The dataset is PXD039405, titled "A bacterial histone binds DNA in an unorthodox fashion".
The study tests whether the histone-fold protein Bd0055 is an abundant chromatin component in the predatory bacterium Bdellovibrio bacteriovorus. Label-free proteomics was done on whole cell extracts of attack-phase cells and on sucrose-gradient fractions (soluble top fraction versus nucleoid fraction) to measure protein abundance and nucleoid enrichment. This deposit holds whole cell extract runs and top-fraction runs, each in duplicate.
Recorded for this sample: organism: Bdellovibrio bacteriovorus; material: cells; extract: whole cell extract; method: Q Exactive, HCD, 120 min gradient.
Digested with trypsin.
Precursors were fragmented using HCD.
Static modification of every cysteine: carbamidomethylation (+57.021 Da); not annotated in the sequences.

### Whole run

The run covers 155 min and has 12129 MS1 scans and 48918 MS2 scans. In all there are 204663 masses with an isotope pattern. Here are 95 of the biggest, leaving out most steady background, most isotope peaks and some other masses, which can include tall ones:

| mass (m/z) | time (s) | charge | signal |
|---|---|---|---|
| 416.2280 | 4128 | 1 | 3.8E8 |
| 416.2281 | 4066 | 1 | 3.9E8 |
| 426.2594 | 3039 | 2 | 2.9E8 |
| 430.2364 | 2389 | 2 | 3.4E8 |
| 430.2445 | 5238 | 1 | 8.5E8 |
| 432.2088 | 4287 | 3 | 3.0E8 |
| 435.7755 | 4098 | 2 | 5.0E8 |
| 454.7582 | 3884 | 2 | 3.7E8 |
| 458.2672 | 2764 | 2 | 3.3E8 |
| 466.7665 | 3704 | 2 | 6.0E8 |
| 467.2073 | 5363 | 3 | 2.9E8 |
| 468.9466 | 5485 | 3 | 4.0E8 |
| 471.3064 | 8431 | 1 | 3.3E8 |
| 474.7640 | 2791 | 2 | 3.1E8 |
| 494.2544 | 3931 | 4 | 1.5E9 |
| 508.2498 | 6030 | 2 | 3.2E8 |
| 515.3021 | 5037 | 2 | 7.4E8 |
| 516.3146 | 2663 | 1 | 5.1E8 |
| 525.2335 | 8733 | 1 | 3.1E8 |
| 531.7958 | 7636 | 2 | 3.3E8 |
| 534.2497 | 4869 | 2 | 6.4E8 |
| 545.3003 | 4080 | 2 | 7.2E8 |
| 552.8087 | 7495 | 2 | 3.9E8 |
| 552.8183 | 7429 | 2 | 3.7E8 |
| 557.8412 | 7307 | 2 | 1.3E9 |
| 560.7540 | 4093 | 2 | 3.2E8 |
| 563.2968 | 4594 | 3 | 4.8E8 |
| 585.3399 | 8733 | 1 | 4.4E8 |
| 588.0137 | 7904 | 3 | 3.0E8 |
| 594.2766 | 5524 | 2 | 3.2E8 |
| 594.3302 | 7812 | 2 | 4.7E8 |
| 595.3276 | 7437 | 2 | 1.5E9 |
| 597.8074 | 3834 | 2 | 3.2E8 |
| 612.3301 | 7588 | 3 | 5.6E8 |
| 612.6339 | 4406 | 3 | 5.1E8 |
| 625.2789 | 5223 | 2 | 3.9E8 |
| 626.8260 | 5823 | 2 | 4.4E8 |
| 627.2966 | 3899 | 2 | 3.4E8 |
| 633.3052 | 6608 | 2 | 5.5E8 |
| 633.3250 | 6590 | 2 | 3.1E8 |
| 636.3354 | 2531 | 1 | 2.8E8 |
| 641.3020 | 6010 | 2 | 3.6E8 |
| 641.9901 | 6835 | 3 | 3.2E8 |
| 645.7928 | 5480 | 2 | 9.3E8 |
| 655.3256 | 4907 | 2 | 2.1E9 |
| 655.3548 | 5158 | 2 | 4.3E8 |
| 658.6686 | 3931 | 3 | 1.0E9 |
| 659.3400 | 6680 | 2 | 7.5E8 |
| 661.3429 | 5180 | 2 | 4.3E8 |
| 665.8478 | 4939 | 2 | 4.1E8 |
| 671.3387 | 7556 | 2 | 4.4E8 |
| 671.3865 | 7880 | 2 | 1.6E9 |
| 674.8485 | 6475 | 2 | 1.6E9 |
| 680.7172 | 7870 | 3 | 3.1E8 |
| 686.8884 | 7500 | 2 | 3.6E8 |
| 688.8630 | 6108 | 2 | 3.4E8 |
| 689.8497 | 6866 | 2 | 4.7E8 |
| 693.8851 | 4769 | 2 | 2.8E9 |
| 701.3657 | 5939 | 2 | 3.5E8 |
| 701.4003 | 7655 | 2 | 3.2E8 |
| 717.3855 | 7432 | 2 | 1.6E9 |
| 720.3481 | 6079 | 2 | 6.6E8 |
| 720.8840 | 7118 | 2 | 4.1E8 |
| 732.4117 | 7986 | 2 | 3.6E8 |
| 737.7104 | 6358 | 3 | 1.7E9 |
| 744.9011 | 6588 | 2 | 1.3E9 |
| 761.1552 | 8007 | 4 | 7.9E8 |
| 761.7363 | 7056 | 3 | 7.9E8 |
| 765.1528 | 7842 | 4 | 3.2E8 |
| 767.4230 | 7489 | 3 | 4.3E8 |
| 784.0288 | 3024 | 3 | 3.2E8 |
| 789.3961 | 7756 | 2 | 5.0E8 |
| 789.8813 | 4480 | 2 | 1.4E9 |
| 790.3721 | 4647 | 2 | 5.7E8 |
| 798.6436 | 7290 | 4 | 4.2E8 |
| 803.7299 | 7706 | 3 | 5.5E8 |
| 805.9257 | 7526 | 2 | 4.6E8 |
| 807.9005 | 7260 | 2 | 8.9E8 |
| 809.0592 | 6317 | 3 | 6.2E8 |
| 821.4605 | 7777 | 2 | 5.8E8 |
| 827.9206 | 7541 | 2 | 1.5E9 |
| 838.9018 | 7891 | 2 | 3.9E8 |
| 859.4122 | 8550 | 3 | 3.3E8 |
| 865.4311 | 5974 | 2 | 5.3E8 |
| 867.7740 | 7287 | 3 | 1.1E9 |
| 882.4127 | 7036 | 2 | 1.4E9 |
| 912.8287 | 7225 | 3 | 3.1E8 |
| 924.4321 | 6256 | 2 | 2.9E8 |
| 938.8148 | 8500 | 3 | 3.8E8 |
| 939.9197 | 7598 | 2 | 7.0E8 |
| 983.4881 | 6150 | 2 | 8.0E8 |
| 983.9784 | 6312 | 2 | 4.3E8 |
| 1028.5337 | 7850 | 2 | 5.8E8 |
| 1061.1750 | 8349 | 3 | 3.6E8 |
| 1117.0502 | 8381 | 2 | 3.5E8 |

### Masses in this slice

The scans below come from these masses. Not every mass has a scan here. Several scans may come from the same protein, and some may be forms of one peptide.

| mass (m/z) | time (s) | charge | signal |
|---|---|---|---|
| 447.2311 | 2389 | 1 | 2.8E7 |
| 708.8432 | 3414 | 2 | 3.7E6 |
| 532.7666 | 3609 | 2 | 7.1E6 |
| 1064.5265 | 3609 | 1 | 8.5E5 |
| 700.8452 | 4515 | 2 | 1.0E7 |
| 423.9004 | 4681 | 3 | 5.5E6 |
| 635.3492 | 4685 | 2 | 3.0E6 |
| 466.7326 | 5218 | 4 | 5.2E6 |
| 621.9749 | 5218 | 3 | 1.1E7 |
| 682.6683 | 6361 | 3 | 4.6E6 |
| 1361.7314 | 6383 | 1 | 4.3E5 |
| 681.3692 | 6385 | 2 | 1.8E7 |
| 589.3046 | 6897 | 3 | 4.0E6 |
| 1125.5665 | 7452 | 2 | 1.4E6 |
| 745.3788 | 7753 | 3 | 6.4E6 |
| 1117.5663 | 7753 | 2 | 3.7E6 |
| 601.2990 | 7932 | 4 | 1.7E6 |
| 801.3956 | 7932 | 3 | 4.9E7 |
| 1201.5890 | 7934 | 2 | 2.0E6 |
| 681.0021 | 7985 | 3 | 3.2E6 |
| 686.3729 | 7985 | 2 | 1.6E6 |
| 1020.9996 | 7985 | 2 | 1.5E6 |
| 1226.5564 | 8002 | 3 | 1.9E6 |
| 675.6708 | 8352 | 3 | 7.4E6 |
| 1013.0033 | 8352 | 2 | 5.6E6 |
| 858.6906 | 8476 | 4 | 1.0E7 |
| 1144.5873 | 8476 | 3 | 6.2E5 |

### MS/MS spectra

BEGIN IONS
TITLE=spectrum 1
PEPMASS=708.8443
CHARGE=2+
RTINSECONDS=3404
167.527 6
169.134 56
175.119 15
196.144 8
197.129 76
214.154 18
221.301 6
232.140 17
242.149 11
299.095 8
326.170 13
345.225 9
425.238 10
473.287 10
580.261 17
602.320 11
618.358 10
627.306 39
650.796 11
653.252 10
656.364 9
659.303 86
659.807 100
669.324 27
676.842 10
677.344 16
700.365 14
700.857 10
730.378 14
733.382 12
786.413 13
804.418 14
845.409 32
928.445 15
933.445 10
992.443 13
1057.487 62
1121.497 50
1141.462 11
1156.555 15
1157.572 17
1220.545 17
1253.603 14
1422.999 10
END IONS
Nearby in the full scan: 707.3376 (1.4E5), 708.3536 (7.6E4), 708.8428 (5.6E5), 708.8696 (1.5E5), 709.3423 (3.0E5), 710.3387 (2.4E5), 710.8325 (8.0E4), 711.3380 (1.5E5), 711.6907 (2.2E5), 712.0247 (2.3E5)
Peaks accounted for:
175.12: y1
232.14: y2
345.23: y3
473.29: y4
602.32: y5
730.38: y6
845.41: y7
992.44: y8
1121.50: y9
1220.55: y10
659.30: y11++
197.13: b2
425.24: b4
928.45: y8-CH4SO
1057.49: y9-CH4SO
1156.56: y10-CH4SO
1253.60: y11-CH4SO
627.31: y11-CH4SO++
650.80: y11-NH3++
169.13: a2
676.84: p-CH4SO++
214.15: internal QI-CO
242.15: internal QI
326.17: internal PVE
659.81: y11++ isotope
Best candidate: VPVEM(ox)DQEQIGR
Confidence: almost certain, 99%
Protein: Magnesium transporter MgtE (mgtE, Q6MK67)

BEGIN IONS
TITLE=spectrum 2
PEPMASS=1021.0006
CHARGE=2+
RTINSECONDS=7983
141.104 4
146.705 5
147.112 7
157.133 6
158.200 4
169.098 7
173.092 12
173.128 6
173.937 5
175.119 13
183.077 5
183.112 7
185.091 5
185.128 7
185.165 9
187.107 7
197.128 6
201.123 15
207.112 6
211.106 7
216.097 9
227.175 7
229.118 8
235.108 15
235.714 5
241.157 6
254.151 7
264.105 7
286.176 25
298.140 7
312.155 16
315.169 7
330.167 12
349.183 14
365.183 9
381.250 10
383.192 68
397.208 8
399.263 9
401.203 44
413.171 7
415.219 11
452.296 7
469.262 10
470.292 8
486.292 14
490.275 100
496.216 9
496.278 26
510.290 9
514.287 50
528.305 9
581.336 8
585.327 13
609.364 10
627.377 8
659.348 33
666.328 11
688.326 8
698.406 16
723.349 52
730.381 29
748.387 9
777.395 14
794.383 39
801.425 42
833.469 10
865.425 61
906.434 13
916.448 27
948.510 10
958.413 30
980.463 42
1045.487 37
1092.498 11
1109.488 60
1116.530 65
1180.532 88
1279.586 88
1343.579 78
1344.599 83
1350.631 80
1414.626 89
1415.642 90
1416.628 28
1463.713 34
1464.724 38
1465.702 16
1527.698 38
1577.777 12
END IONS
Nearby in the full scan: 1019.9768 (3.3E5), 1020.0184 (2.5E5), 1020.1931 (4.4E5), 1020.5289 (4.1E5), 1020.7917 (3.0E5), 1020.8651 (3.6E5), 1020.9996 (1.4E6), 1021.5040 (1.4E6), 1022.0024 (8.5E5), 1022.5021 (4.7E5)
Peaks accounted for:
175.12: y1
349.18: y3
496.22: y4
666.33: y6
723.35: y7
794.38: y8
865.43: y9
980.46: y10
1109.49: y11
1180.53: y12
1343.58: y13
1414.63: y14
1527.70: y15
229.12: b2
330.17: b3
401.20: b4
514.29: b5
627.38: b6
698.41: b7
659.35: y7-CH4SO
730.38: y8-CH4SO
801.43: y9-CH4SO
916.45: y10-CH4SO
1045.49: y11-CH4SO
1116.53: y12-CH4SO
1279.59: y13-CH4SO
1350.63: y14-CH4SO
1463.71: y15-CH4SO
211.11: b2-H2O
312.16: b3-H2O
383.19: b4-H2O
496.28: b5-H2O
609.36: b6-H2O
201.12: a2
486.29: a5
157.13: internal AL-CO
173.09: internal TA
185.13: internal AL
207.11: internal AY-CO
227.18: internal LL
235.11: internal AY
286.18: internal TAL
399.26: internal TALL
1464.72: y15-CH4SO isotope
Best candidate: EVTALLAYAEDAAGGLM(ox)SSR
Confidence: almost certain, 99%
Protein: Magnesium transporter MgtE (mgtE, Q6MK67)

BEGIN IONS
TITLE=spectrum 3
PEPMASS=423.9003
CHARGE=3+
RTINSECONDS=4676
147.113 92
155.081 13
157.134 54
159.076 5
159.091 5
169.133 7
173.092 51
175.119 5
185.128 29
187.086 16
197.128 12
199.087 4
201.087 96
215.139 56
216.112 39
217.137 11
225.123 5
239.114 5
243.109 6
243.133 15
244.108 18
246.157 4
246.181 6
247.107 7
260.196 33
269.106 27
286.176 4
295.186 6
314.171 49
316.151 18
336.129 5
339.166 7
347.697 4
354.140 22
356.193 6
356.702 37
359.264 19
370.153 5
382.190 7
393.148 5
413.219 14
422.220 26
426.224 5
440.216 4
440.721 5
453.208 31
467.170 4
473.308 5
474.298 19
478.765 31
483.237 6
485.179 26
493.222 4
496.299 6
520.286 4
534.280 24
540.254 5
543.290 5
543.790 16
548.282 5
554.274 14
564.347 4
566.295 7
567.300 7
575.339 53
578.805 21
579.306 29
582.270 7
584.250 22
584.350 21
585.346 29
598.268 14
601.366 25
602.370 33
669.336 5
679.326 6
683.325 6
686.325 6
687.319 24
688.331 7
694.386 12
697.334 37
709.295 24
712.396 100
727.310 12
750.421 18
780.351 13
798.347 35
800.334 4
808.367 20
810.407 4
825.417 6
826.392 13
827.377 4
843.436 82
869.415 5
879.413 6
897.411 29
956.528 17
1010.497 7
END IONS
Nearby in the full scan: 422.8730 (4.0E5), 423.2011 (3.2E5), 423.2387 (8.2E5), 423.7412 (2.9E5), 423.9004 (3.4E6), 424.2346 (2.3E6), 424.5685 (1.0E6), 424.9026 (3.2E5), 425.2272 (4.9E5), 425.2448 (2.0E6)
Peaks accounted for:
147.11: y1
260.20: y2
359.26: y3
575.34: y5
712.40: y6
356.70: y6++
843.44: y7
422.22: y7++
956.53: y8
478.77: y8++
543.29: y9++
578.81: y10++
185.13: b2
314.17: b3
1010.50: b9
694.39: y6-H2O
347.70: y6-H2O++
413.22: y7-H2O++
534.28: y9-H2O++
157.13: a2
286.18: a3
316.15: internal TDV
336.13: internal HTD-H2O
354.14: internal HTD
370.15: internal MHT
382.19: internal IMH
453.21: internal HTDV
483.24: internal IMHT
485.18: internal MHTD
579.31: y10++ isotope
Best candidate: IAEIMHTDVLK
Confidence: almost certain, 99%
Protein: Magnesium transporter MgtE (mgtE, Q6MK67)

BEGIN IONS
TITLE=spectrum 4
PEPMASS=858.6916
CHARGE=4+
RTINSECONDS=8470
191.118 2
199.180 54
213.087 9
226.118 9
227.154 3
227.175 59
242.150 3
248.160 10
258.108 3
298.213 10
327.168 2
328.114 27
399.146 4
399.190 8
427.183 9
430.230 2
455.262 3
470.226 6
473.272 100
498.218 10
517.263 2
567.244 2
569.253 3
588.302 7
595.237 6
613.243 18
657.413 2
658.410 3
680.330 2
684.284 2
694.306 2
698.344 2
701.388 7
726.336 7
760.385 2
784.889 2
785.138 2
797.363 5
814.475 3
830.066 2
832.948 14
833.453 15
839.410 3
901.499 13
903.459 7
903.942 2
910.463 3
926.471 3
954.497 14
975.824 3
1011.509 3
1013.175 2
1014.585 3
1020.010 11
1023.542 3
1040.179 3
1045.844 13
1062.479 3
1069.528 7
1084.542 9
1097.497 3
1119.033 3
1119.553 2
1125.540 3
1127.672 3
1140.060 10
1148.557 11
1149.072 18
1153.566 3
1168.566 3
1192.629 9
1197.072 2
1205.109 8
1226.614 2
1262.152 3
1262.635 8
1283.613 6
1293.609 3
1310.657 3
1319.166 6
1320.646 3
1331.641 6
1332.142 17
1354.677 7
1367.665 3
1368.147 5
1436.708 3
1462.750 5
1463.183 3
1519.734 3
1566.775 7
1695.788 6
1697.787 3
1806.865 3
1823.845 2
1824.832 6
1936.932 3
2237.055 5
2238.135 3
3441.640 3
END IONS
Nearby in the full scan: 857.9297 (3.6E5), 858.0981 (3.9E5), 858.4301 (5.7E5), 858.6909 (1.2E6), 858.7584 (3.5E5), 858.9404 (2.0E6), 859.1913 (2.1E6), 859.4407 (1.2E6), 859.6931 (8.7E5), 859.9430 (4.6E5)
Peaks accounted for:
248.16: y2
473.27: y4
588.30: y5
701.39: y6
814.48: y7
901.50: y8
1014.59: y9
1127.67: y10
832.95: y14++
954.50: y17++
1020.01: y18++
1084.54: y19++
1148.56: y20++
1205.11: y21++
1319.17: y23++
1354.68: y24++
903.46: y24+++
1013.18: y27+++
227.18: b2
298.21: b3
910.46: b9
1023.54: b10
455.26: y4-H2O
1011.51: y18-NH3++
1140.06: y20-NH3++
1310.66: y23-NH3++
199.18: a2
213.09: internal PD
226.12: internal PQ
242.15: internal IQ
258.11: internal QE
327.17: internal PQT
328.11: internal PDD
427.18: internal PDDV
498.22: internal PDDVA
613.24: internal PDDVAD
833.45: y14++ isotope
Best candidate: LLAPDDVADLIQEMGADHREDILSLLDPQTK
Confidence: almost certain, 99%
Protein: Magnesium transporter MgtE (mgtE, Q6MK67)

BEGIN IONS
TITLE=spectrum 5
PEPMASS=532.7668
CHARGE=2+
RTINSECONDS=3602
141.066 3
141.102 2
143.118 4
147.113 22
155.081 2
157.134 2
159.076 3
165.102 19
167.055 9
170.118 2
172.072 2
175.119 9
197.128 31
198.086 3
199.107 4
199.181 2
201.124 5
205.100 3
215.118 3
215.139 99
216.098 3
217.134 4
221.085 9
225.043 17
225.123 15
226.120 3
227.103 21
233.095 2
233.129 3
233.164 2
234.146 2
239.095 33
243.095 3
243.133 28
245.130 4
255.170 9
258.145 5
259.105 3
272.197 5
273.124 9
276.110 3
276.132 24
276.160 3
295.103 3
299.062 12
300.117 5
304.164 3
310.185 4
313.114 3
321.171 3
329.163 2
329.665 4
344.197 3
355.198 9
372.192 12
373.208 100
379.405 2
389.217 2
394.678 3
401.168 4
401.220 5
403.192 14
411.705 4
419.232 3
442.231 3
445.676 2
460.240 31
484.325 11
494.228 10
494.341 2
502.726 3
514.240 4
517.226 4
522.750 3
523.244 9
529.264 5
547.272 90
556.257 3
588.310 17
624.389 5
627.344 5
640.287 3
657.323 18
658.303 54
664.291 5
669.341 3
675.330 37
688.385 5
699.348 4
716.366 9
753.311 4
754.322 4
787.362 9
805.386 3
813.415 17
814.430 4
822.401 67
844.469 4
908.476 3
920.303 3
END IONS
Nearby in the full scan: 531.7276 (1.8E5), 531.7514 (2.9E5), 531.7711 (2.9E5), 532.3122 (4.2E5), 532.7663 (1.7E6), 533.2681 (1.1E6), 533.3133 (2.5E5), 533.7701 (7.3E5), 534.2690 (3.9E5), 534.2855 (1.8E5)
Peaks accounted for:
147.11: y1
373.21: y3
460.24: y4
547.27: y5
675.33: y6
822.40: y7
411.71: y7++
243.13: b2
258.15: y2-H2O
355.20: y3-H2O
442.23: y4-H2O
529.26: y5-H2O
657.32: y6-H2O
658.30: y6-NH3
329.16: y6-H2O++
403.19: y7-NH3++
225.12: b2-H2O
372.19: b3-H2O
215.14: a2
198.09: internal QS-H2O
199.11: internal PE-CO
216.10: internal QS
227.10: internal PE
276.13: internal FQ
389.22: internal LFQ
401.17: internal SSPE
Best candidate: ELFQSSPEK
Confidence: almost certain, 99%
Protein: Magnesium transporter MgtE (mgtE, Q6MK67)
Further peaks fit a co-eluting peptide: ISHM(ox)ALLPQGQVER, 3+, precursor 532.28. Ions: y1 175.12, b2 201.12, y2 304.16, b5 556.26, y5 588.31, b6 669.34, y6 716.37

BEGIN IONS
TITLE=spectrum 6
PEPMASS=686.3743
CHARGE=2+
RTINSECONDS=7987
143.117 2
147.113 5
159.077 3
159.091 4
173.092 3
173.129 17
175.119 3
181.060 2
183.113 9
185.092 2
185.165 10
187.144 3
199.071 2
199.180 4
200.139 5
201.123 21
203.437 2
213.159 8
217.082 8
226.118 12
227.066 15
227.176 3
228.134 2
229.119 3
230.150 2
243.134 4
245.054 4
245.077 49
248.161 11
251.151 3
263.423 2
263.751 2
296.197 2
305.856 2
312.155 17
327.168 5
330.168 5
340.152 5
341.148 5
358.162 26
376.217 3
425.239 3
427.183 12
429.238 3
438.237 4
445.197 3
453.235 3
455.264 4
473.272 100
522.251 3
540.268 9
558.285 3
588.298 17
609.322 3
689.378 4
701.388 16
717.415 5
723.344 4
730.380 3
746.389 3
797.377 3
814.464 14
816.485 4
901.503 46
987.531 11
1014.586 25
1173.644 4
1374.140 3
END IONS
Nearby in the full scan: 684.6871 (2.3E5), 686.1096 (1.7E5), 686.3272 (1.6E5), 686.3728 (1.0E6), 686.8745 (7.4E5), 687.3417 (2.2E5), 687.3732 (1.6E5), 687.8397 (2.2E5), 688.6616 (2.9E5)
Relative to scan 4, the neutral mass is about 2060.00 Da lighter. Shared peaks include scan 4's y2, y4, y5, y6, y7, y8 and y9.
Peaks accounted for:
147.11: y1
248.16: y2
376.22: y3
473.27: y4
588.30: y5
701.39: y6
814.46: y7
901.50: y8
1014.59: y9
245.08: b2
358.16: b3
558.29: b5
230.15: y2-H2O
455.26: y4-H2O
227.07: b2-H2O
340.15: b3-H2O
453.24: b4-H2O
540.27: b5-H2O
217.08: a2
330.17: a3
173.13: internal LS-CO
183.11: internal LS-H2O
199.18: internal IL-CO
201.12: internal LS
226.12: internal PQ
227.18: internal IL
229.12: internal DI
327.17: internal PQT
341.15: internal DPQ
429.24: internal DILS
Best candidate: EDILSLLDPQTK
Confidence: almost certain, 99%
Protein: Magnesium transporter MgtE (mgtE, Q6MK67)

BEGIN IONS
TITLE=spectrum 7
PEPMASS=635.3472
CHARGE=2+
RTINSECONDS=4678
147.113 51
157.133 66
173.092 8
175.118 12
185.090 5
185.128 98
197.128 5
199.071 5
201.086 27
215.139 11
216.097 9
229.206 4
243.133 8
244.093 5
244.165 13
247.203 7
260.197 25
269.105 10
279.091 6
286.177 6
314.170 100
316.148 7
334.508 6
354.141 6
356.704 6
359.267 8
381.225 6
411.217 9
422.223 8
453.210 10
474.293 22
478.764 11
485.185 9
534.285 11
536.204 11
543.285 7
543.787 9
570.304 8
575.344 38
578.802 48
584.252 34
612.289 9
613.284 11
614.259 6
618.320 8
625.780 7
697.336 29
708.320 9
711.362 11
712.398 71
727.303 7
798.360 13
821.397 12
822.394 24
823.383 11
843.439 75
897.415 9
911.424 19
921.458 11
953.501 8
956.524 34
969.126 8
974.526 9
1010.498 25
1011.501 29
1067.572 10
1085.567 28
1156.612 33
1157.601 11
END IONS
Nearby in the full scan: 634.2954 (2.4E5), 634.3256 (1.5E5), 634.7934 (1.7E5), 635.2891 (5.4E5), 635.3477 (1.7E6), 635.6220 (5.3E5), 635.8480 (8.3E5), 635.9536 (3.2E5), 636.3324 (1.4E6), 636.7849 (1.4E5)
The same neutral mass as scan 3, in a different charge state and at about the same time. Shared peaks include scan 3's y6, y6++, y7, y7++, y8, y8++, y9++ and y10++.
Peaks accounted for:
147.11: y1
260.20: y2
359.27: y3
474.29: y4
575.34: y5
712.40: y6
356.70: y6++
843.44: y7
422.22: y7++
956.52: y8
478.76: y8++
1085.57: y9
543.29: y9++
1156.61: y10
578.80: y10++
185.13: b2
314.17: b3
911.42: b8
1010.50: b9
534.29: y9-H2O++
157.13: a2
286.18: a3
173.09: internal AE-CO
201.09: internal AE
215.14: internal EI-CO
243.13: internal EI
269.11: internal MH
316.15: internal TDV
354.14: internal HTD
453.21: internal HTDV
485.19: internal MHTD
543.79: y9++ isotope
1011.50: b9 isotope
Best candidate: IAEIMHTDVLK
Confidence: almost certain, 99%
Protein: Magnesium transporter MgtE (mgtE, Q6MK67)

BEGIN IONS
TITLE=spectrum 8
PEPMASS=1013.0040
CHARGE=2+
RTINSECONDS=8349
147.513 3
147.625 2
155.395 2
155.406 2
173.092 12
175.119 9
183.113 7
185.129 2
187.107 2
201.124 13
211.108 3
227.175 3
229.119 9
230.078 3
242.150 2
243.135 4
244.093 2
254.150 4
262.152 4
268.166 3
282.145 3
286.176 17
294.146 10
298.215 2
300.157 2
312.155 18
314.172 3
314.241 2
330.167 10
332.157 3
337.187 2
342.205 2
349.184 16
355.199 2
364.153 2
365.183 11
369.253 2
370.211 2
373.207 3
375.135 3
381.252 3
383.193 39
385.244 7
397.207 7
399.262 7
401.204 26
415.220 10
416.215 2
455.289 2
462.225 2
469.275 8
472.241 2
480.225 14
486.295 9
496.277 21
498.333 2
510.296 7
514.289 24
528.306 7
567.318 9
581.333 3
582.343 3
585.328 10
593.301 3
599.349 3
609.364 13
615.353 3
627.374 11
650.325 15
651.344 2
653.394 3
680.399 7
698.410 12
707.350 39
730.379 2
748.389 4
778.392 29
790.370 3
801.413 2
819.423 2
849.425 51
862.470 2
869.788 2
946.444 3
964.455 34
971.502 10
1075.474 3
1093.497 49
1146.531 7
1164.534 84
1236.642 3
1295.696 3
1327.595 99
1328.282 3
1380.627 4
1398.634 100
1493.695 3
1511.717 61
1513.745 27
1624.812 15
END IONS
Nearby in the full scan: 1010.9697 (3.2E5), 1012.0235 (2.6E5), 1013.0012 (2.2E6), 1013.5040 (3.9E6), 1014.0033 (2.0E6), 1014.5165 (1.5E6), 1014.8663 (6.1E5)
Against scan 2, this peptide measures about 15.99 Da lighter. Shared peaks include scan 2's b2, b3, b4, b5, b6, b7, y1 and y3. Shifted by that mass: scan 2's y4 to 480.23, y6 to 650.33, y7 to 707.35, y8 to 778.39, y9 to 849.43.
Peaks accounted for:
175.12: y1
262.15: y2
349.18: y3
480.23: y4
650.33: y6
707.35: y7
778.39: y8
849.43: y9
964.46: y10
1093.50: y11
1164.53: y12
1327.60: y13
1398.63: y14
1511.72: y15
1624.81: y16
229.12: b2
330.17: b3
401.20: b4
514.29: b5
627.37: b6
698.41: b7
332.16: y3-NH3
946.44: y10-H2O
1146.53: y12-H2O
1380.63: y14-H2O
211.11: b2-H2O
312.16: b3-H2O
383.19: b4-H2O
496.28: b5-H2O
609.36: b6-H2O
680.40: b7-H2O
201.12: a2
373.21: a4
486.30: a5
173.09: internal TA
185.13: internal AL
227.18: internal LL
268.17: internal TAL-H2O
286.18: internal TAL
298.22: internal ALL
364.15: internal YAE
369.25: internal ALLA
385.24: internal VTAL
399.26: internal TALL
Best candidate: EVTALLAYAEDAAGGLMSSR
Confidence: almost certain, 99%
Protein: Magnesium transporter MgtE (mgtE, Q6MK67)

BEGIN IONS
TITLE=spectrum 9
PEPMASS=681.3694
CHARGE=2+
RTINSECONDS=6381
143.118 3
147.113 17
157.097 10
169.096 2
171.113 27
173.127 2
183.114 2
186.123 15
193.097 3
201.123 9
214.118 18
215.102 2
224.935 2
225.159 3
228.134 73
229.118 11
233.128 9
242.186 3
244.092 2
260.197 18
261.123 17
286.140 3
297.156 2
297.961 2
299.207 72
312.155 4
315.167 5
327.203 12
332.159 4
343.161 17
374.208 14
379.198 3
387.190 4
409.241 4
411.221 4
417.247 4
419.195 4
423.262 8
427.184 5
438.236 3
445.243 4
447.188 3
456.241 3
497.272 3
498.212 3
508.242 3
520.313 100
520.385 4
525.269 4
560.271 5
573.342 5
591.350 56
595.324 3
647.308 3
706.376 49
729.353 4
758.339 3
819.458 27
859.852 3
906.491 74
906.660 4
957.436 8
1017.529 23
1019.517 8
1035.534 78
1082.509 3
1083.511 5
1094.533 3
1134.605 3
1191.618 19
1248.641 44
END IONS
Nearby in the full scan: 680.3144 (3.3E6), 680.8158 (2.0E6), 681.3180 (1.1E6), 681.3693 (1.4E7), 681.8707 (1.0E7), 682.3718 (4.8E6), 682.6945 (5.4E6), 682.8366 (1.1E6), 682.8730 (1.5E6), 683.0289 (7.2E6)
Peaks accounted for:
147.11: y1
260.20: y2
423.26: y3
520.31: y4
591.35: y5
706.38: y6
819.46: y7
906.49: y8
1035.53: y9
1134.61: y10
1191.62: y11
1248.64: y12
171.11: b2
228.13: b3
327.20: b4
456.24: b5
242.19: y2-H2O
1017.53: y9-H2O
438.24: b5-H2O
525.27: b6-H2O
143.12: a2
299.21: a4
157.10: internal GV
169.10: internal AP
173.13: internal SL-CO
183.11: internal SL-H2O
201.12: internal SL
214.12: internal GGV
229.12: internal VE
233.13: internal PY-CO
261.12: internal PY
286.14: internal GVE
332.16: internal APY
343.16: internal GGVE
374.21: internal PYL
387.19: internal SLDA
445.24: internal APYL
447.19: internal DAPY
Best candidate: IGGVESLDAPYLK
Confidence: almost certain, 99%
Protein: Magnesium transporter MgtE (mgtE, Q6MK67)

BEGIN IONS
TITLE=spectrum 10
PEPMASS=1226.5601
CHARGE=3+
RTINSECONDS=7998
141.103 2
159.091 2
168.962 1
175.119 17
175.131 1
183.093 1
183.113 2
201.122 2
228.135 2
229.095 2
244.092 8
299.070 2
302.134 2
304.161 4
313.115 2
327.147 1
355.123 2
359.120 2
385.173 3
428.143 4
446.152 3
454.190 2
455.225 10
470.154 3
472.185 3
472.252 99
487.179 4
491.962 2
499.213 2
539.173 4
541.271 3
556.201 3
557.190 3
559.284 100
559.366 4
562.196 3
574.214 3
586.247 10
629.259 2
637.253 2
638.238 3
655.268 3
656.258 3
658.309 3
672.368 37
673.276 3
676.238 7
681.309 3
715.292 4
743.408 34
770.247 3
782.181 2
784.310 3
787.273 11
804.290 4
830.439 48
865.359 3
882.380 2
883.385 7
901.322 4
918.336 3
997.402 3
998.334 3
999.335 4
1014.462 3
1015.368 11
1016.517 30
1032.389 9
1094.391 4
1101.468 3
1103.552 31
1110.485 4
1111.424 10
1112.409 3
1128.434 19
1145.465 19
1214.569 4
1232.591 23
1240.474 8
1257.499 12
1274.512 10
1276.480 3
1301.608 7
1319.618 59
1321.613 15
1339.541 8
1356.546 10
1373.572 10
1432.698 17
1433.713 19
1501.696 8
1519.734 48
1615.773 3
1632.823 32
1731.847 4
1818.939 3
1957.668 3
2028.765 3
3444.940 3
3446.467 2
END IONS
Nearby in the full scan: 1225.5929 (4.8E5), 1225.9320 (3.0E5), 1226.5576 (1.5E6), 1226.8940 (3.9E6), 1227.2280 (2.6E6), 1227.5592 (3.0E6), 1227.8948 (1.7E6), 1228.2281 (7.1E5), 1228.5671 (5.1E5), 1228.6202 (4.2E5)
Peaks accounted for:
175.12: y1
304.16: y2
472.25: y4
559.28: y5
672.37: y6
743.41: y7
830.44: y8
1016.52: y9
1103.55: y10
1232.59: y11
1319.62: y12
1432.70: y13
1519.73: y14
1632.82: y15
1818.94: y17
1501.70: y27++
1615.77: y29++
562.20: b5
676.24: b6
804.29: b7
918.34: b8
1032.39: b9
1145.47: b10
1274.51: b11
1373.57: b12
455.23: y4-NH3
541.27: y5-H2O
1214.57: y11-H2O
1301.61: y12-H2O
787.27: b7-NH3
901.32: b8-NH3
1015.37: b9-NH3
1128.43: b10-NH3
1257.50: b11-NH3
1356.55: b12-NH3
183.11: internal LS-H2O
201.12: internal LS
228.14: internal NI
229.10: internal NN
244.09: internal QD
302.13: internal DSV
359.12: internal DQD
385.17: internal SPAE
446.15: internal DQDS
487.18: internal QDQD
159.09: imm(W)
1433.71: y13 isotope
Best candidate: MDSNNNQNNIEVQDQDSVLSLSESWSALSPAER
Confidence: almost certain, 99%
Protein: Magnesium transporter MgtE (mgtE, Q6MK67)

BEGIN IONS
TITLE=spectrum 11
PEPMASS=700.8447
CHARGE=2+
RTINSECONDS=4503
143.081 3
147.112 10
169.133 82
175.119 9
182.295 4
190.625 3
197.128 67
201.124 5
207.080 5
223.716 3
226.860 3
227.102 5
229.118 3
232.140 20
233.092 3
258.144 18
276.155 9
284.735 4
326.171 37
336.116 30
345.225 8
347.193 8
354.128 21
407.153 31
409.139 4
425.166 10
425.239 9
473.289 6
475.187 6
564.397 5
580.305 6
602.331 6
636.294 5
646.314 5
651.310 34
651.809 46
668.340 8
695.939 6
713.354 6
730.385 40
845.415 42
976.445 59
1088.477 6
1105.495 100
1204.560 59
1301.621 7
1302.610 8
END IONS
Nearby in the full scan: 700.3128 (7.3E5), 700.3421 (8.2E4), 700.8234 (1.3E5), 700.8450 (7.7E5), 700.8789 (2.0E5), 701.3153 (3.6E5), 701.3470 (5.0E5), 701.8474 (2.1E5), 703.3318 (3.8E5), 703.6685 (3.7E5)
Relative to scan 1, the neutral mass is about 16.00 Da lighter. Shared peaks include scan 1's b4, y1, y2, y3, y4, y5, y6 and y7. Shifted by that mass, divided by the ion's charge: scan 1's y8 to 976.45, y9 to 1105.50, y10 to 1204.56, y11++ to 651.31.
Peaks accounted for:
175.12: y1
232.14: y2
345.23: y3
473.29: y4
602.33: y5
730.39: y6
845.42: y7
976.45: y8
1105.50: y9
1204.56: y10
1301.62: y11
651.31: y11++
197.13: b2
425.24: b4
713.35: y6-NH3
1088.48: y9-NH3
169.13: a2
201.12: internal VE-CO
229.12: internal VE
326.17: internal PVE
475.19: internal VEMD
651.81: y11++ isotope
Best candidate: VPVEMDQEQIGR
Confidence: almost certain, 99%
Protein: Magnesium transporter MgtE (mgtE, Q6MK67)

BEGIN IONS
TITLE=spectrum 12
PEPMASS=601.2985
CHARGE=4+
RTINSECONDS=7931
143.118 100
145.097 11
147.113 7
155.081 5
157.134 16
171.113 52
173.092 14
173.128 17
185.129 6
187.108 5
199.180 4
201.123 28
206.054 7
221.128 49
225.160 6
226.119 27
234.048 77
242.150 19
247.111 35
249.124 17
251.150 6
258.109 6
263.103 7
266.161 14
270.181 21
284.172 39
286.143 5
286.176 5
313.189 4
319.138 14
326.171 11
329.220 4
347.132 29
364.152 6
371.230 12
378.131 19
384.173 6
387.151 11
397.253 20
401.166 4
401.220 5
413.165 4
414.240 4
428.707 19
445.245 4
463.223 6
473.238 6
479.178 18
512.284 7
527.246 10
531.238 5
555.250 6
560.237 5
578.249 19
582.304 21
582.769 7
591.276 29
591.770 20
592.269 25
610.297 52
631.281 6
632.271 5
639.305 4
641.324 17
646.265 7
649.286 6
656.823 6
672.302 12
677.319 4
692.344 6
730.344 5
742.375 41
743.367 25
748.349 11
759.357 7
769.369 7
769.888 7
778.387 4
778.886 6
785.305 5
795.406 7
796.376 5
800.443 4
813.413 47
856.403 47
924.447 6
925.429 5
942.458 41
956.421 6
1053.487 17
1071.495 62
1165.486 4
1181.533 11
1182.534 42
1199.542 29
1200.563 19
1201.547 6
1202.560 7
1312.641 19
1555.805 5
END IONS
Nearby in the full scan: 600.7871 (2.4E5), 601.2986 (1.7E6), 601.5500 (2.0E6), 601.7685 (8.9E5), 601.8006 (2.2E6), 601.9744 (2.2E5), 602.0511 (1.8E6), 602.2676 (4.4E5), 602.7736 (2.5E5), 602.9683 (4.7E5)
Peaks accounted for:
147.11: y1
284.17: y2
397.25: y3
512.28: y4
641.32: y5
742.38: y6
813.41: y7
942.46: y8
1071.50: y9
1199.54: y10
1312.64: y11
656.82: y11++
692.34: y12++
778.39: y14++
171.11: b2
270.18: b3
371.23: b4
748.35: b7
266.16: y2-H2O
795.41: y7-H2O
796.38: y7-NH3
924.45: y8-H2O
925.43: y8-NH3
463.22: y8-NH3++
1053.49: y9-H2O
527.25: y9-H2O++
1181.53: y10-H2O
1182.53: y10-NH3
591.28: y10-H2O++
591.77: y10-NH3++
730.34: b7-H2O
143.12: a2
145.10: internal AT-CO
155.08: internal AT-H2O
157.13: internal AI-CO
173.09: internal AT
173.13: internal VT-CO
185.13: internal AI
201.12: internal VT
221.13: internal TF-CO
242.15: internal IQ
249.12: internal TF
251.15: internal IH
258.11: internal QE
263.10: internal FD
286.18: internal TAI
313.19: internal AIQ
364.15: internal TFD
378.13: internal FDD
387.15: internal QEE
401.17: internal DDVA
479.18: internal TFDD
592.27: y10-NH3++ isotope
778.89: y14++ isotope
Best candidate: GIVTFDDVATAIQEEATEDIHK
Confidence: almost certain, 99%
Protein: Magnesium transporter MgtE (mgtE, Q6MK67)

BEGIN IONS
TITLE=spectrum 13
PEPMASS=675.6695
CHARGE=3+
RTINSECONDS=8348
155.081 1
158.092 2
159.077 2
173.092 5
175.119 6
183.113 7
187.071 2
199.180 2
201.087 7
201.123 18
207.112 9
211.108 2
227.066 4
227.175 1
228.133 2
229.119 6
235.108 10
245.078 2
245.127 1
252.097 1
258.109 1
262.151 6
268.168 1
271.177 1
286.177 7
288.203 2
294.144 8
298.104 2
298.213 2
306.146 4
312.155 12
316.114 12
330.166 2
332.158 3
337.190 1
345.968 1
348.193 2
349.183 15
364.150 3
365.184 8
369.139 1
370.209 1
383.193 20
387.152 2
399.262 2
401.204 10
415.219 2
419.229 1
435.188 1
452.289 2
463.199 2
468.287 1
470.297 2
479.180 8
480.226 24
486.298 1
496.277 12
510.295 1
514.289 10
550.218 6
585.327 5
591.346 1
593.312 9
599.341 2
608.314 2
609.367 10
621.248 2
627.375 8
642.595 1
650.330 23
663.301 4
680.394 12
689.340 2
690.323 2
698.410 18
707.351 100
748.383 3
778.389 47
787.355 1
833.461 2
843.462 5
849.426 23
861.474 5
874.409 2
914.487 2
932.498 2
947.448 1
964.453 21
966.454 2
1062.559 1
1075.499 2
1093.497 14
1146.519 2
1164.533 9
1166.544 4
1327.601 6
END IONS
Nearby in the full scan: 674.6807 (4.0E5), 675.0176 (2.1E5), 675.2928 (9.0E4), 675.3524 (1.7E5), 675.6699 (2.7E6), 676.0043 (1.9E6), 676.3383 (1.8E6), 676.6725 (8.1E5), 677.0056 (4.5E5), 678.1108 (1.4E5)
The same neutral mass as scan 8, in a different charge state and at about the same time. The peaks in common include that scan's y6, y7, y8, y9, y10, y11, y12 and y13.
Peaks accounted for:
175.12: y1
262.15: y2
349.18: y3
480.23: y4
593.31: y5
650.33: y6
707.35: y7
778.39: y8
849.43: y9
964.45: y10
1093.50: y11
1164.53: y12
1327.60: y13
229.12: b2
330.17: b3
401.20: b4
514.29: b5
627.38: b6
698.41: b7
861.47: b8
158.09: y1-NH3
245.13: y2-NH3
332.16: y3-NH3
463.20: y4-NH3
689.34: y7-H2O
690.32: y7-NH3
1146.52: y12-H2O
211.11: b2-H2O
312.16: b3-H2O
383.19: b4-H2O
496.28: b5-H2O
609.37: b6-H2O
680.39: b7-H2O
843.46: b8-H2O
201.12: a2
155.08: internal TA-H2O
159.08: internal DA-CO
173.09: internal TA
187.07: internal DA
199.18: internal LL-CO
201.09: internal AE
207.11: internal AY-CO
227.07: internal ED-H2O
227.18: internal LL
228.13: internal GGL
235.11: internal AY
245.08: internal ED
258.11: internal DAA
268.17: internal TAL-H2O
286.18: internal TAL
298.10: internal AED-H2O
298.21: internal ALL
306.15: internal AYA
316.11: internal AED
348.19: internal LAY
364.15: internal YAE
387.15: internal AEDA
399.26: internal TALL
419.23: internal LAYA
435.19: internal AYAE
479.18: internal YAED
Best candidate: EVTALLAYAEDAAGGLMSSR
Confidence: almost certain, 99%
Protein: Magnesium transporter MgtE (mgtE, Q6MK67)

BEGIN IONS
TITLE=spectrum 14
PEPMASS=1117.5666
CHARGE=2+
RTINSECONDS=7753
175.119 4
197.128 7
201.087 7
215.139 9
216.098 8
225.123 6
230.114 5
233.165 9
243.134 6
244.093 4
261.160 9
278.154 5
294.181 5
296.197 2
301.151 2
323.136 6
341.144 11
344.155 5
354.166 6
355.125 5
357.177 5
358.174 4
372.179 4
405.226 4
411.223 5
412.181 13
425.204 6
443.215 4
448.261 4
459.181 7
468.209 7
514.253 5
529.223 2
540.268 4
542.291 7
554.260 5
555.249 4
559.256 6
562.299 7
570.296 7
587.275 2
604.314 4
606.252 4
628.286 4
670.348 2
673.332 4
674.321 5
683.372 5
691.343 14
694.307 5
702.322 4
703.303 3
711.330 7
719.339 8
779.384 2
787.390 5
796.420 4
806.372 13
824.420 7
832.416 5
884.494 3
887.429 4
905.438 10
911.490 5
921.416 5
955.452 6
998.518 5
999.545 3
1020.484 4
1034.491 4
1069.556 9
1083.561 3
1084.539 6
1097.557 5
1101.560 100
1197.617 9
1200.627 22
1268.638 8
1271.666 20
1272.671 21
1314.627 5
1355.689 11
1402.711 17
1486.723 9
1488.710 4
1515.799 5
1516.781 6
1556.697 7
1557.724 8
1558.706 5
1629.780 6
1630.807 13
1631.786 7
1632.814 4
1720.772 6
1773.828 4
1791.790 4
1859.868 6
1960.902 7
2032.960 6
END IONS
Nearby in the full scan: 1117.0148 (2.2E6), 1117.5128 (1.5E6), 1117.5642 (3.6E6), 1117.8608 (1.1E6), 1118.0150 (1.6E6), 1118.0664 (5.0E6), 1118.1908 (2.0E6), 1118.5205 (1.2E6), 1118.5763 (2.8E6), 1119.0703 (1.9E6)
Peaks accounted for:
278.15: y2
448.26: y4
562.30: y5
691.34: y6
806.37: y7
905.44: y8
1101.56: y10
1200.63: y11
1271.67: y12
1402.71: y13
1515.80: y14
1630.81: y15
261.16: b2
604.31: b5
719.34: b6
832.42: b7
1034.49: b9
673.33: y6-H2O
674.32: y6-NH3
887.43: y8-H2O
1083.56: y10-H2O
1084.54: y10-NH3
587.28: b5-NH3
702.32: b6-NH3
233.17: a2
197.13: internal VP
216.10: internal SQ
244.09: internal QD
296.20: internal VPV
344.16: internal SQQ
357.18: internal QDL
411.22: internal PVVD
459.18: internal SQQD
540.27: internal PVVDE
1272.67: y12 isotope
Best candidate: IFSQQDLMAVPVVDENGIMK
Confidence: almost certain, 99%
Protein: Magnesium transporter MgtE (mgtE, Q6MK67)
Further peaks fit a co-eluting peptide: EIEAAYNEDTGEVELFEFK, 2+, precursor 1117.01. Ions: b2 243.13, y2 294.18, b3 372.18, b4 443.22, b5 514.25, y4 570.30, y5 683.37, y7 911.49, y9 1097.56

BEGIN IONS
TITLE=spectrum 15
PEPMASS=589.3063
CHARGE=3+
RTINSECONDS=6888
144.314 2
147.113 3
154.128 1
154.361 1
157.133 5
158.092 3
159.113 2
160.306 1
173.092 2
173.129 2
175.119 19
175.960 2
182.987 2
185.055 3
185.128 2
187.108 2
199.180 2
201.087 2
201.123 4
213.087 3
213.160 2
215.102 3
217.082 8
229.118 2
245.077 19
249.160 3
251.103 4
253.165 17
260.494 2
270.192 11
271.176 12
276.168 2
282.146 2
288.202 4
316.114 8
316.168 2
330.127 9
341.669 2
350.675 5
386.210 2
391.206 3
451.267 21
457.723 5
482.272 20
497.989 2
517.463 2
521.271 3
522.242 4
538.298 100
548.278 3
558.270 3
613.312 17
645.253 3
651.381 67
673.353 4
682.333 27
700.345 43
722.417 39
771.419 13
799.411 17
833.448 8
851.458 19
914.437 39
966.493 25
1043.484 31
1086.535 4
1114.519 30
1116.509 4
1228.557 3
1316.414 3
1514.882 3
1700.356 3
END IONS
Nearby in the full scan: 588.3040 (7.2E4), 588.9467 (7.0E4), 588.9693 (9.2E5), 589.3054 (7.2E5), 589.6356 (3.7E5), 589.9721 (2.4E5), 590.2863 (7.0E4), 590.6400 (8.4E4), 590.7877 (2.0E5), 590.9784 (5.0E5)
Peaks accounted for:
175.12: y1
288.20: y2
451.27: y3
538.30: y4
651.38: y5
722.42: y6
851.46: y7
966.49: y8
270.19: b2
482.27: b4
613.31: b5
700.35: b6
350.68: b6++
799.41: b7
914.44: b8
457.72: b8++
1043.48: b9
522.24: b9++
1114.52: b10
158.09: y1-NH3
271.18: y2-NH3
521.27: y4-NH3
833.45: y7-H2O
253.17: b2-NH3
682.33: b6-H2O
341.67: b6-H2O++
391.21: b7-H2O++
771.42: a7
157.13: internal AI-CO
159.11: internal SV-CO
173.09: internal EA-CO
173.13: internal IS-CO
185.13: internal AI
187.11: internal SV
201.09: internal EA
201.12: internal IS
213.09: internal PD
215.10: internal VD
217.08: internal DE-CO
245.08: internal DE
251.10: internal SY
316.11: internal DEA
645.25: internal PDMSVD
Best candidate: LRPDMSVDEAISYIR as its M+1 isotope
Confidence: almost certain, 99%
Protein: Magnesium transporter MgtE (mgtE, Q6MK67)

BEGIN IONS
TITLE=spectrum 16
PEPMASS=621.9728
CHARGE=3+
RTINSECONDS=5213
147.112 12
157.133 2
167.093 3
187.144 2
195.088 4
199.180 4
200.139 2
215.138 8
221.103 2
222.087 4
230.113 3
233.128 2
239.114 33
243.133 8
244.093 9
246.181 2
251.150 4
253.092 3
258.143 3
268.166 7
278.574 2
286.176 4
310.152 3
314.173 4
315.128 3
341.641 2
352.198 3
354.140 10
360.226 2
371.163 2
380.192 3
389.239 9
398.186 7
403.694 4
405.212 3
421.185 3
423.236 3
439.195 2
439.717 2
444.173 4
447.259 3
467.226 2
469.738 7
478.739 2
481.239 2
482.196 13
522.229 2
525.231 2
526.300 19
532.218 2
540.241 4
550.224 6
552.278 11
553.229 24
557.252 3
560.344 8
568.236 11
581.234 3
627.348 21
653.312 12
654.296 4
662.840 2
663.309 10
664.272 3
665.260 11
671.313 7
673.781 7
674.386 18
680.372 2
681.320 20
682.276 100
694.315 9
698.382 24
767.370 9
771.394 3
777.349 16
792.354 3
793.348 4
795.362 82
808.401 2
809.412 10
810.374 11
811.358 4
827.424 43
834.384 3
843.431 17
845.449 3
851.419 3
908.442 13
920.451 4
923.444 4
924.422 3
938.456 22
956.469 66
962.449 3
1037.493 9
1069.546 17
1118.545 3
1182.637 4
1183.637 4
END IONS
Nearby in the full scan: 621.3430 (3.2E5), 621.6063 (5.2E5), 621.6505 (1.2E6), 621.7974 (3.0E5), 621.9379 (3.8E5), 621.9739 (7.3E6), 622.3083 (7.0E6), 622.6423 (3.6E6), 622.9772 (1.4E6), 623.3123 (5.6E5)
Peaks accounted for:
147.11: y1
389.24: y3
526.30: y4
627.35: y5
314.17: y5++
698.38: y6
827.42: y7
956.47: y8
478.74: y8++
1069.55: y9
1182.64: y10
239.11: b2
354.14: b3
482.20: b4
553.23: b5
682.28: b6
341.64: b6++
795.36: b7
398.19: b7++
908.44: b8
1037.49: b9
258.14: y2-H2O
680.37: y6-H2O
809.41: y7-H2O
405.21: y7-H2O++
938.46: y8-H2O
469.74: y8-H2O++
221.10: b2-H2O
664.27: b6-H2O
665.26: b6-NH3
777.35: b7-H2O
767.37: a7
215.14: internal EL-CO
243.13: internal EL
244.09: internal DQ
251.15: internal HL
253.09: internal HD
310.15: internal ATH
315.13: internal DQA
352.20: internal THL
380.19: internal HLE
423.24: internal ATHL
439.20: internal EATH
444.17: internal DQAE
481.24: internal THLE
1183.64: y10 isotope
Best candidate: THDQAELIEEATHLEK
Confidence: almost certain, 99%
Protein: Magnesium transporter MgtE (mgtE, Q6MK67)
Further peaks fit a co-eluting peptide: FGEHTVYQNINLSNVK, 3+, precursor 621.65. Ions: y2 246.18, y3 360.23, y4 447.26, b6 671.31, y6 674.39

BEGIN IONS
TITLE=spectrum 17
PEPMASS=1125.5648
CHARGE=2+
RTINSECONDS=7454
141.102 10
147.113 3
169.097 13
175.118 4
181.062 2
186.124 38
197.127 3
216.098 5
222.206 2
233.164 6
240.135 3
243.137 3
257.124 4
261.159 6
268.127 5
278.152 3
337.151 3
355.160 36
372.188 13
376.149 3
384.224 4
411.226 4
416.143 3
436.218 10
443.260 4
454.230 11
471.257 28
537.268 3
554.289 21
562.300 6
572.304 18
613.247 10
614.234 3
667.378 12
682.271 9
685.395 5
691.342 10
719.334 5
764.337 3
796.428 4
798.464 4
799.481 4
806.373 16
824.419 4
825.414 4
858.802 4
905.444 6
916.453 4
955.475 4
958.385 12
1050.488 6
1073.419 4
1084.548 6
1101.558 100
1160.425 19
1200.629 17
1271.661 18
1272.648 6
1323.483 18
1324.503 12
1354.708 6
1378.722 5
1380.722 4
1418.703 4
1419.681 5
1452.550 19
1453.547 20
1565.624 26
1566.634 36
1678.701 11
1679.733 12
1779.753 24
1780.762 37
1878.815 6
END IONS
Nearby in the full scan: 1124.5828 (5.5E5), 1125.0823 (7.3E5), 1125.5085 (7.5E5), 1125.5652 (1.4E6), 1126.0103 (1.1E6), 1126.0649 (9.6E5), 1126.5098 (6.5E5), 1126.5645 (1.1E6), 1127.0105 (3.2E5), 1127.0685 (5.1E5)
Against scan 14, this peptide measures about 16.00 Da heavier. Recurring here: scan 14's y2, y5, y6, y7, y8, y10, y11 and y12. Shifted by that mass: scan 14's b9 to 1050.49, y13 to 1418.70.
Peaks accounted for:
147.11: y1
278.15: y2
562.30: y5
691.34: y6
806.37: y7
905.44: y8
1101.56: y10
1200.63: y11
1271.66: y12
1418.70: y13
261.16: b2
719.33: b6
1050.49: b9
1354.71: y13-CH4SO
233.16: a2
411.23: internal PVVD
416.14: internal DENG
Best candidate: IFSQQDLM(ox)AVPVVDENGIMK
Confidence: almost certain, 99%
Protein: Magnesium transporter MgtE (mgtE, Q6MK67)

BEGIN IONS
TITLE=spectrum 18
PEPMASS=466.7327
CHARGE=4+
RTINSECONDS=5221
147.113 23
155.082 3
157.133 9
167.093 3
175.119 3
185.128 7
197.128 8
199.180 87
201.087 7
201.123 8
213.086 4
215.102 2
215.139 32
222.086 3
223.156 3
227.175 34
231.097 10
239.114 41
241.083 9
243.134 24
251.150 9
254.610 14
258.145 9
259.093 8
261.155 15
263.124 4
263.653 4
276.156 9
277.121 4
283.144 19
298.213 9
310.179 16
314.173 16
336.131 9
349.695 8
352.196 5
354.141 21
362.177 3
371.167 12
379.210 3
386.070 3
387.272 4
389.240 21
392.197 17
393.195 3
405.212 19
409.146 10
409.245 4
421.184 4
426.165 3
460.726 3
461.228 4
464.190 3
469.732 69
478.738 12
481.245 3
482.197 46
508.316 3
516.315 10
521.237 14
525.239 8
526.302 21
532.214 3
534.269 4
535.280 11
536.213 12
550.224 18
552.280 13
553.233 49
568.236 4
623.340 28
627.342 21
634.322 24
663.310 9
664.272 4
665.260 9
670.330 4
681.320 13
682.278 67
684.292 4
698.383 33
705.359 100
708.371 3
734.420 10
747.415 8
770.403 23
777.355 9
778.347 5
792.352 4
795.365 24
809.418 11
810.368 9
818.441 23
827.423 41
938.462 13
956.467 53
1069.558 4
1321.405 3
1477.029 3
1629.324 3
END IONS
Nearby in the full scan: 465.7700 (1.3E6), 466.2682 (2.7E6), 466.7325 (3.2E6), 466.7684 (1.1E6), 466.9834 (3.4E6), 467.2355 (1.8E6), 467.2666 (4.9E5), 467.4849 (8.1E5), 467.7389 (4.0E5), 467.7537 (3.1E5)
Same neutral mass as scan 16, at another charge and at about the same time. Recurring here: that scan's y4, y5, y5++, y6, y7, y8, y8++ and y9.
Peaks accounted for:
147.11: y1
276.16: y2
389.24: y3
526.30: y4
263.65: y4++
627.34: y5
314.17: y5++
698.38: y6
349.70: y6++
827.42: y7
956.47: y8
478.74: y8++
1069.56: y9
535.28: y9++
239.11: b2
354.14: b3
482.20: b4
553.23: b5
277.12: b5++
682.28: b6
795.37: b7
258.15: y2-H2O
809.42: y7-H2O
405.21: y7-H2O++
938.46: y8-H2O
469.73: y8-H2O++
336.13: b3-H2O
464.19: b4-H2O
536.21: b5-NH3
664.27: b6-H2O
665.26: b6-NH3
777.36: b7-H2O
525.24: a5
199.18: internal LI-CO
201.09: internal AE
215.14: internal EL-CO
223.16: internal HL-CO
227.18: internal LI
231.10: internal EE-CO
241.08: internal EE-H2O
243.13: internal EL
251.15: internal HL
259.09: internal EE
352.20: internal THL
Best candidate: THDQAELIEEATHLEK
Confidence: almost certain, 99%
Protein: Magnesium transporter MgtE (mgtE, Q6MK67)

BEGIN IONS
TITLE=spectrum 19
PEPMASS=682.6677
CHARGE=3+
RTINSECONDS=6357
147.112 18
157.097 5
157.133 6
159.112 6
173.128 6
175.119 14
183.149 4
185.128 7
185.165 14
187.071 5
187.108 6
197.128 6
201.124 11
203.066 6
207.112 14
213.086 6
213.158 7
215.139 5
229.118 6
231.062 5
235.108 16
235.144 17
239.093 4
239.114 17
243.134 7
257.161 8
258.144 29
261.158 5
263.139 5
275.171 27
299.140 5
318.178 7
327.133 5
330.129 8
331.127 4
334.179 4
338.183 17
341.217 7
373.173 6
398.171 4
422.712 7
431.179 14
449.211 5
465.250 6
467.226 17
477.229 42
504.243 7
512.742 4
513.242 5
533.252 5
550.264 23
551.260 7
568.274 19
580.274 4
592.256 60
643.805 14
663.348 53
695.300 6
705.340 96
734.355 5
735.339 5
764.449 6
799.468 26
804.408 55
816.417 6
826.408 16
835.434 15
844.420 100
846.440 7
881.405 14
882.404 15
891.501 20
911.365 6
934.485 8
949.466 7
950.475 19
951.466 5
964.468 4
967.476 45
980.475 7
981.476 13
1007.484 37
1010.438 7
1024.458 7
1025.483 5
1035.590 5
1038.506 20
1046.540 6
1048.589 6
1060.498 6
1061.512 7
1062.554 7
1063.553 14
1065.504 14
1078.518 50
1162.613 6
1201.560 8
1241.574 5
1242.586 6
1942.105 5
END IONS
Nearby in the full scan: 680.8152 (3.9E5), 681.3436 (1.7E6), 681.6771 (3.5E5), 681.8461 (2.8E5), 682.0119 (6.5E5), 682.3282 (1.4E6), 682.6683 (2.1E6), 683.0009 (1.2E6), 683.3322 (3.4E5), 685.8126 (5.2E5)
Peaks accounted for:
147.11: y1
275.17: y2
477.23: y4
592.26: y5
705.34: y6
804.41: y7
967.48: y8
1038.51: y9
1201.56: y10
239.11: b2
338.18: b3
467.23: b4
568.27: b5
844.42: b7
422.71: b7++
1007.48: b8
504.24: b8++
1078.52: b9
1241.57: b10
257.16: y2-H2O
258.14: y2-NH3
373.17: y3-NH3
949.47: y8-H2O
449.21: b4-H2O
550.26: b5-H2O
663.35: b6-H2O
826.41: b7-H2O
1060.50: b9-H2O
185.17: internal VL-CO
197.13: internal TI-H2O
201.12: internal VE-CO
203.07: internal DS
207.11: internal YA-CO
213.16: internal VL
215.14: internal TI
229.12: internal VE
235.11: internal YA
235.14: internal YV-CO
263.14: internal YV
299.14: internal YY-CO
327.13: internal YY
331.13: internal SDQ
398.17: internal YYA
431.18: internal LDSD
950.48: y8-H2O isotope
1242.59: b10 isotope
Best candidate: THVETIYYAYVLDSDQK as its M+1 isotope
Confidence: almost certain, 99%
Protein: Magnesium transporter MgtE (mgtE, Q6MK67)

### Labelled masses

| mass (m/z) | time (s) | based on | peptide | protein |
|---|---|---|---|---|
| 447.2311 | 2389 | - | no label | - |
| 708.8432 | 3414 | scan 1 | VPVEM(ox)DQEQIGR | mgtE |
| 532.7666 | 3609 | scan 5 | ELFQSSPEK | mgtE |
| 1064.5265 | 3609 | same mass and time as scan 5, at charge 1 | ELFQSSPEK | mgtE |
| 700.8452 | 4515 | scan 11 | VPVEMDQEQIGR | mgtE |
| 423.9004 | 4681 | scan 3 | IAEIMHTDVLK | mgtE |
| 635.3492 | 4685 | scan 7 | IAEIMHTDVLK | mgtE |
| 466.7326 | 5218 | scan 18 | THDQAELIEEATHLEK | mgtE |
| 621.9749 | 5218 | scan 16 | THDQAELIEEATHLEK | mgtE |
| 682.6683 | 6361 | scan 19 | THVETIYYAYVLDSDQK as its M+1 isotope | mgtE |
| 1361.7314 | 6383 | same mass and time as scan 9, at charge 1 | IGGVESLDAPYLK | mgtE |
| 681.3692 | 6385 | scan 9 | IGGVESLDAPYLK | mgtE |
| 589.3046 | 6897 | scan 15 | LRPDMSVDEAISYIR as its M+1 isotope | mgtE |
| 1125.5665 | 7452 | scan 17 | IFSQQDLM(ox)AVPVVDENGIMK | mgtE |
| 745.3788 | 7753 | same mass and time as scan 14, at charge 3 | IFSQQDLMAVPVVDENGIMK | mgtE |
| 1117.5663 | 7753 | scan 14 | IFSQQDLMAVPVVDENGIMK | mgtE |
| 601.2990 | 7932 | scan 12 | GIVTFDDVATAIQEEATEDIHK | mgtE |
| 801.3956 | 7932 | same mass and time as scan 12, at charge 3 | GIVTFDDVATAIQEEATEDIHK | mgtE |
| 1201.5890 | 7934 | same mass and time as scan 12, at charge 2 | GIVTFDDVATAIQEEATEDIHK | mgtE |
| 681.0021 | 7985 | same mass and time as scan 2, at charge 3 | EVTALLAYAEDAAGGLM(ox)SSR | mgtE |
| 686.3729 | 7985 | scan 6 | EDILSLLDPQTK | mgtE |
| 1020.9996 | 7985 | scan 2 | EVTALLAYAEDAAGGLM(ox)SSR | mgtE |
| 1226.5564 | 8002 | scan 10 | MDSNNNQNNIEVQDQDSVLSLSESWSALSPAER | mgtE |
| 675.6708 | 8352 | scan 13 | EVTALLAYAEDAAGGLMSSR | mgtE |
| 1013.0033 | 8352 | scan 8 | EVTALLAYAEDAAGGLMSSR | mgtE |
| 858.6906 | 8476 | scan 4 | LLAPDDVADLIQEMGADHREDILSLLDPQTK | mgtE |
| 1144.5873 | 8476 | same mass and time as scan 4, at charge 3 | LLAPDDVADLIQEMGADHREDILSLLDPQTK | mgtE |

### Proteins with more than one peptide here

- Scans 1, 2, 3, 4, 5, 6, 7, 8, 9, 10, 11, 12, 13, 14, 15, 16, 17, 18 and 19: 13 peptides of Magnesium transporter MgtE (mgtE, Q6MK67). These scans cover residues 1-33, 54-69, 75-105, 107-126, 130-144, 149-165, 174-182 and 184-261 of its 447 residues.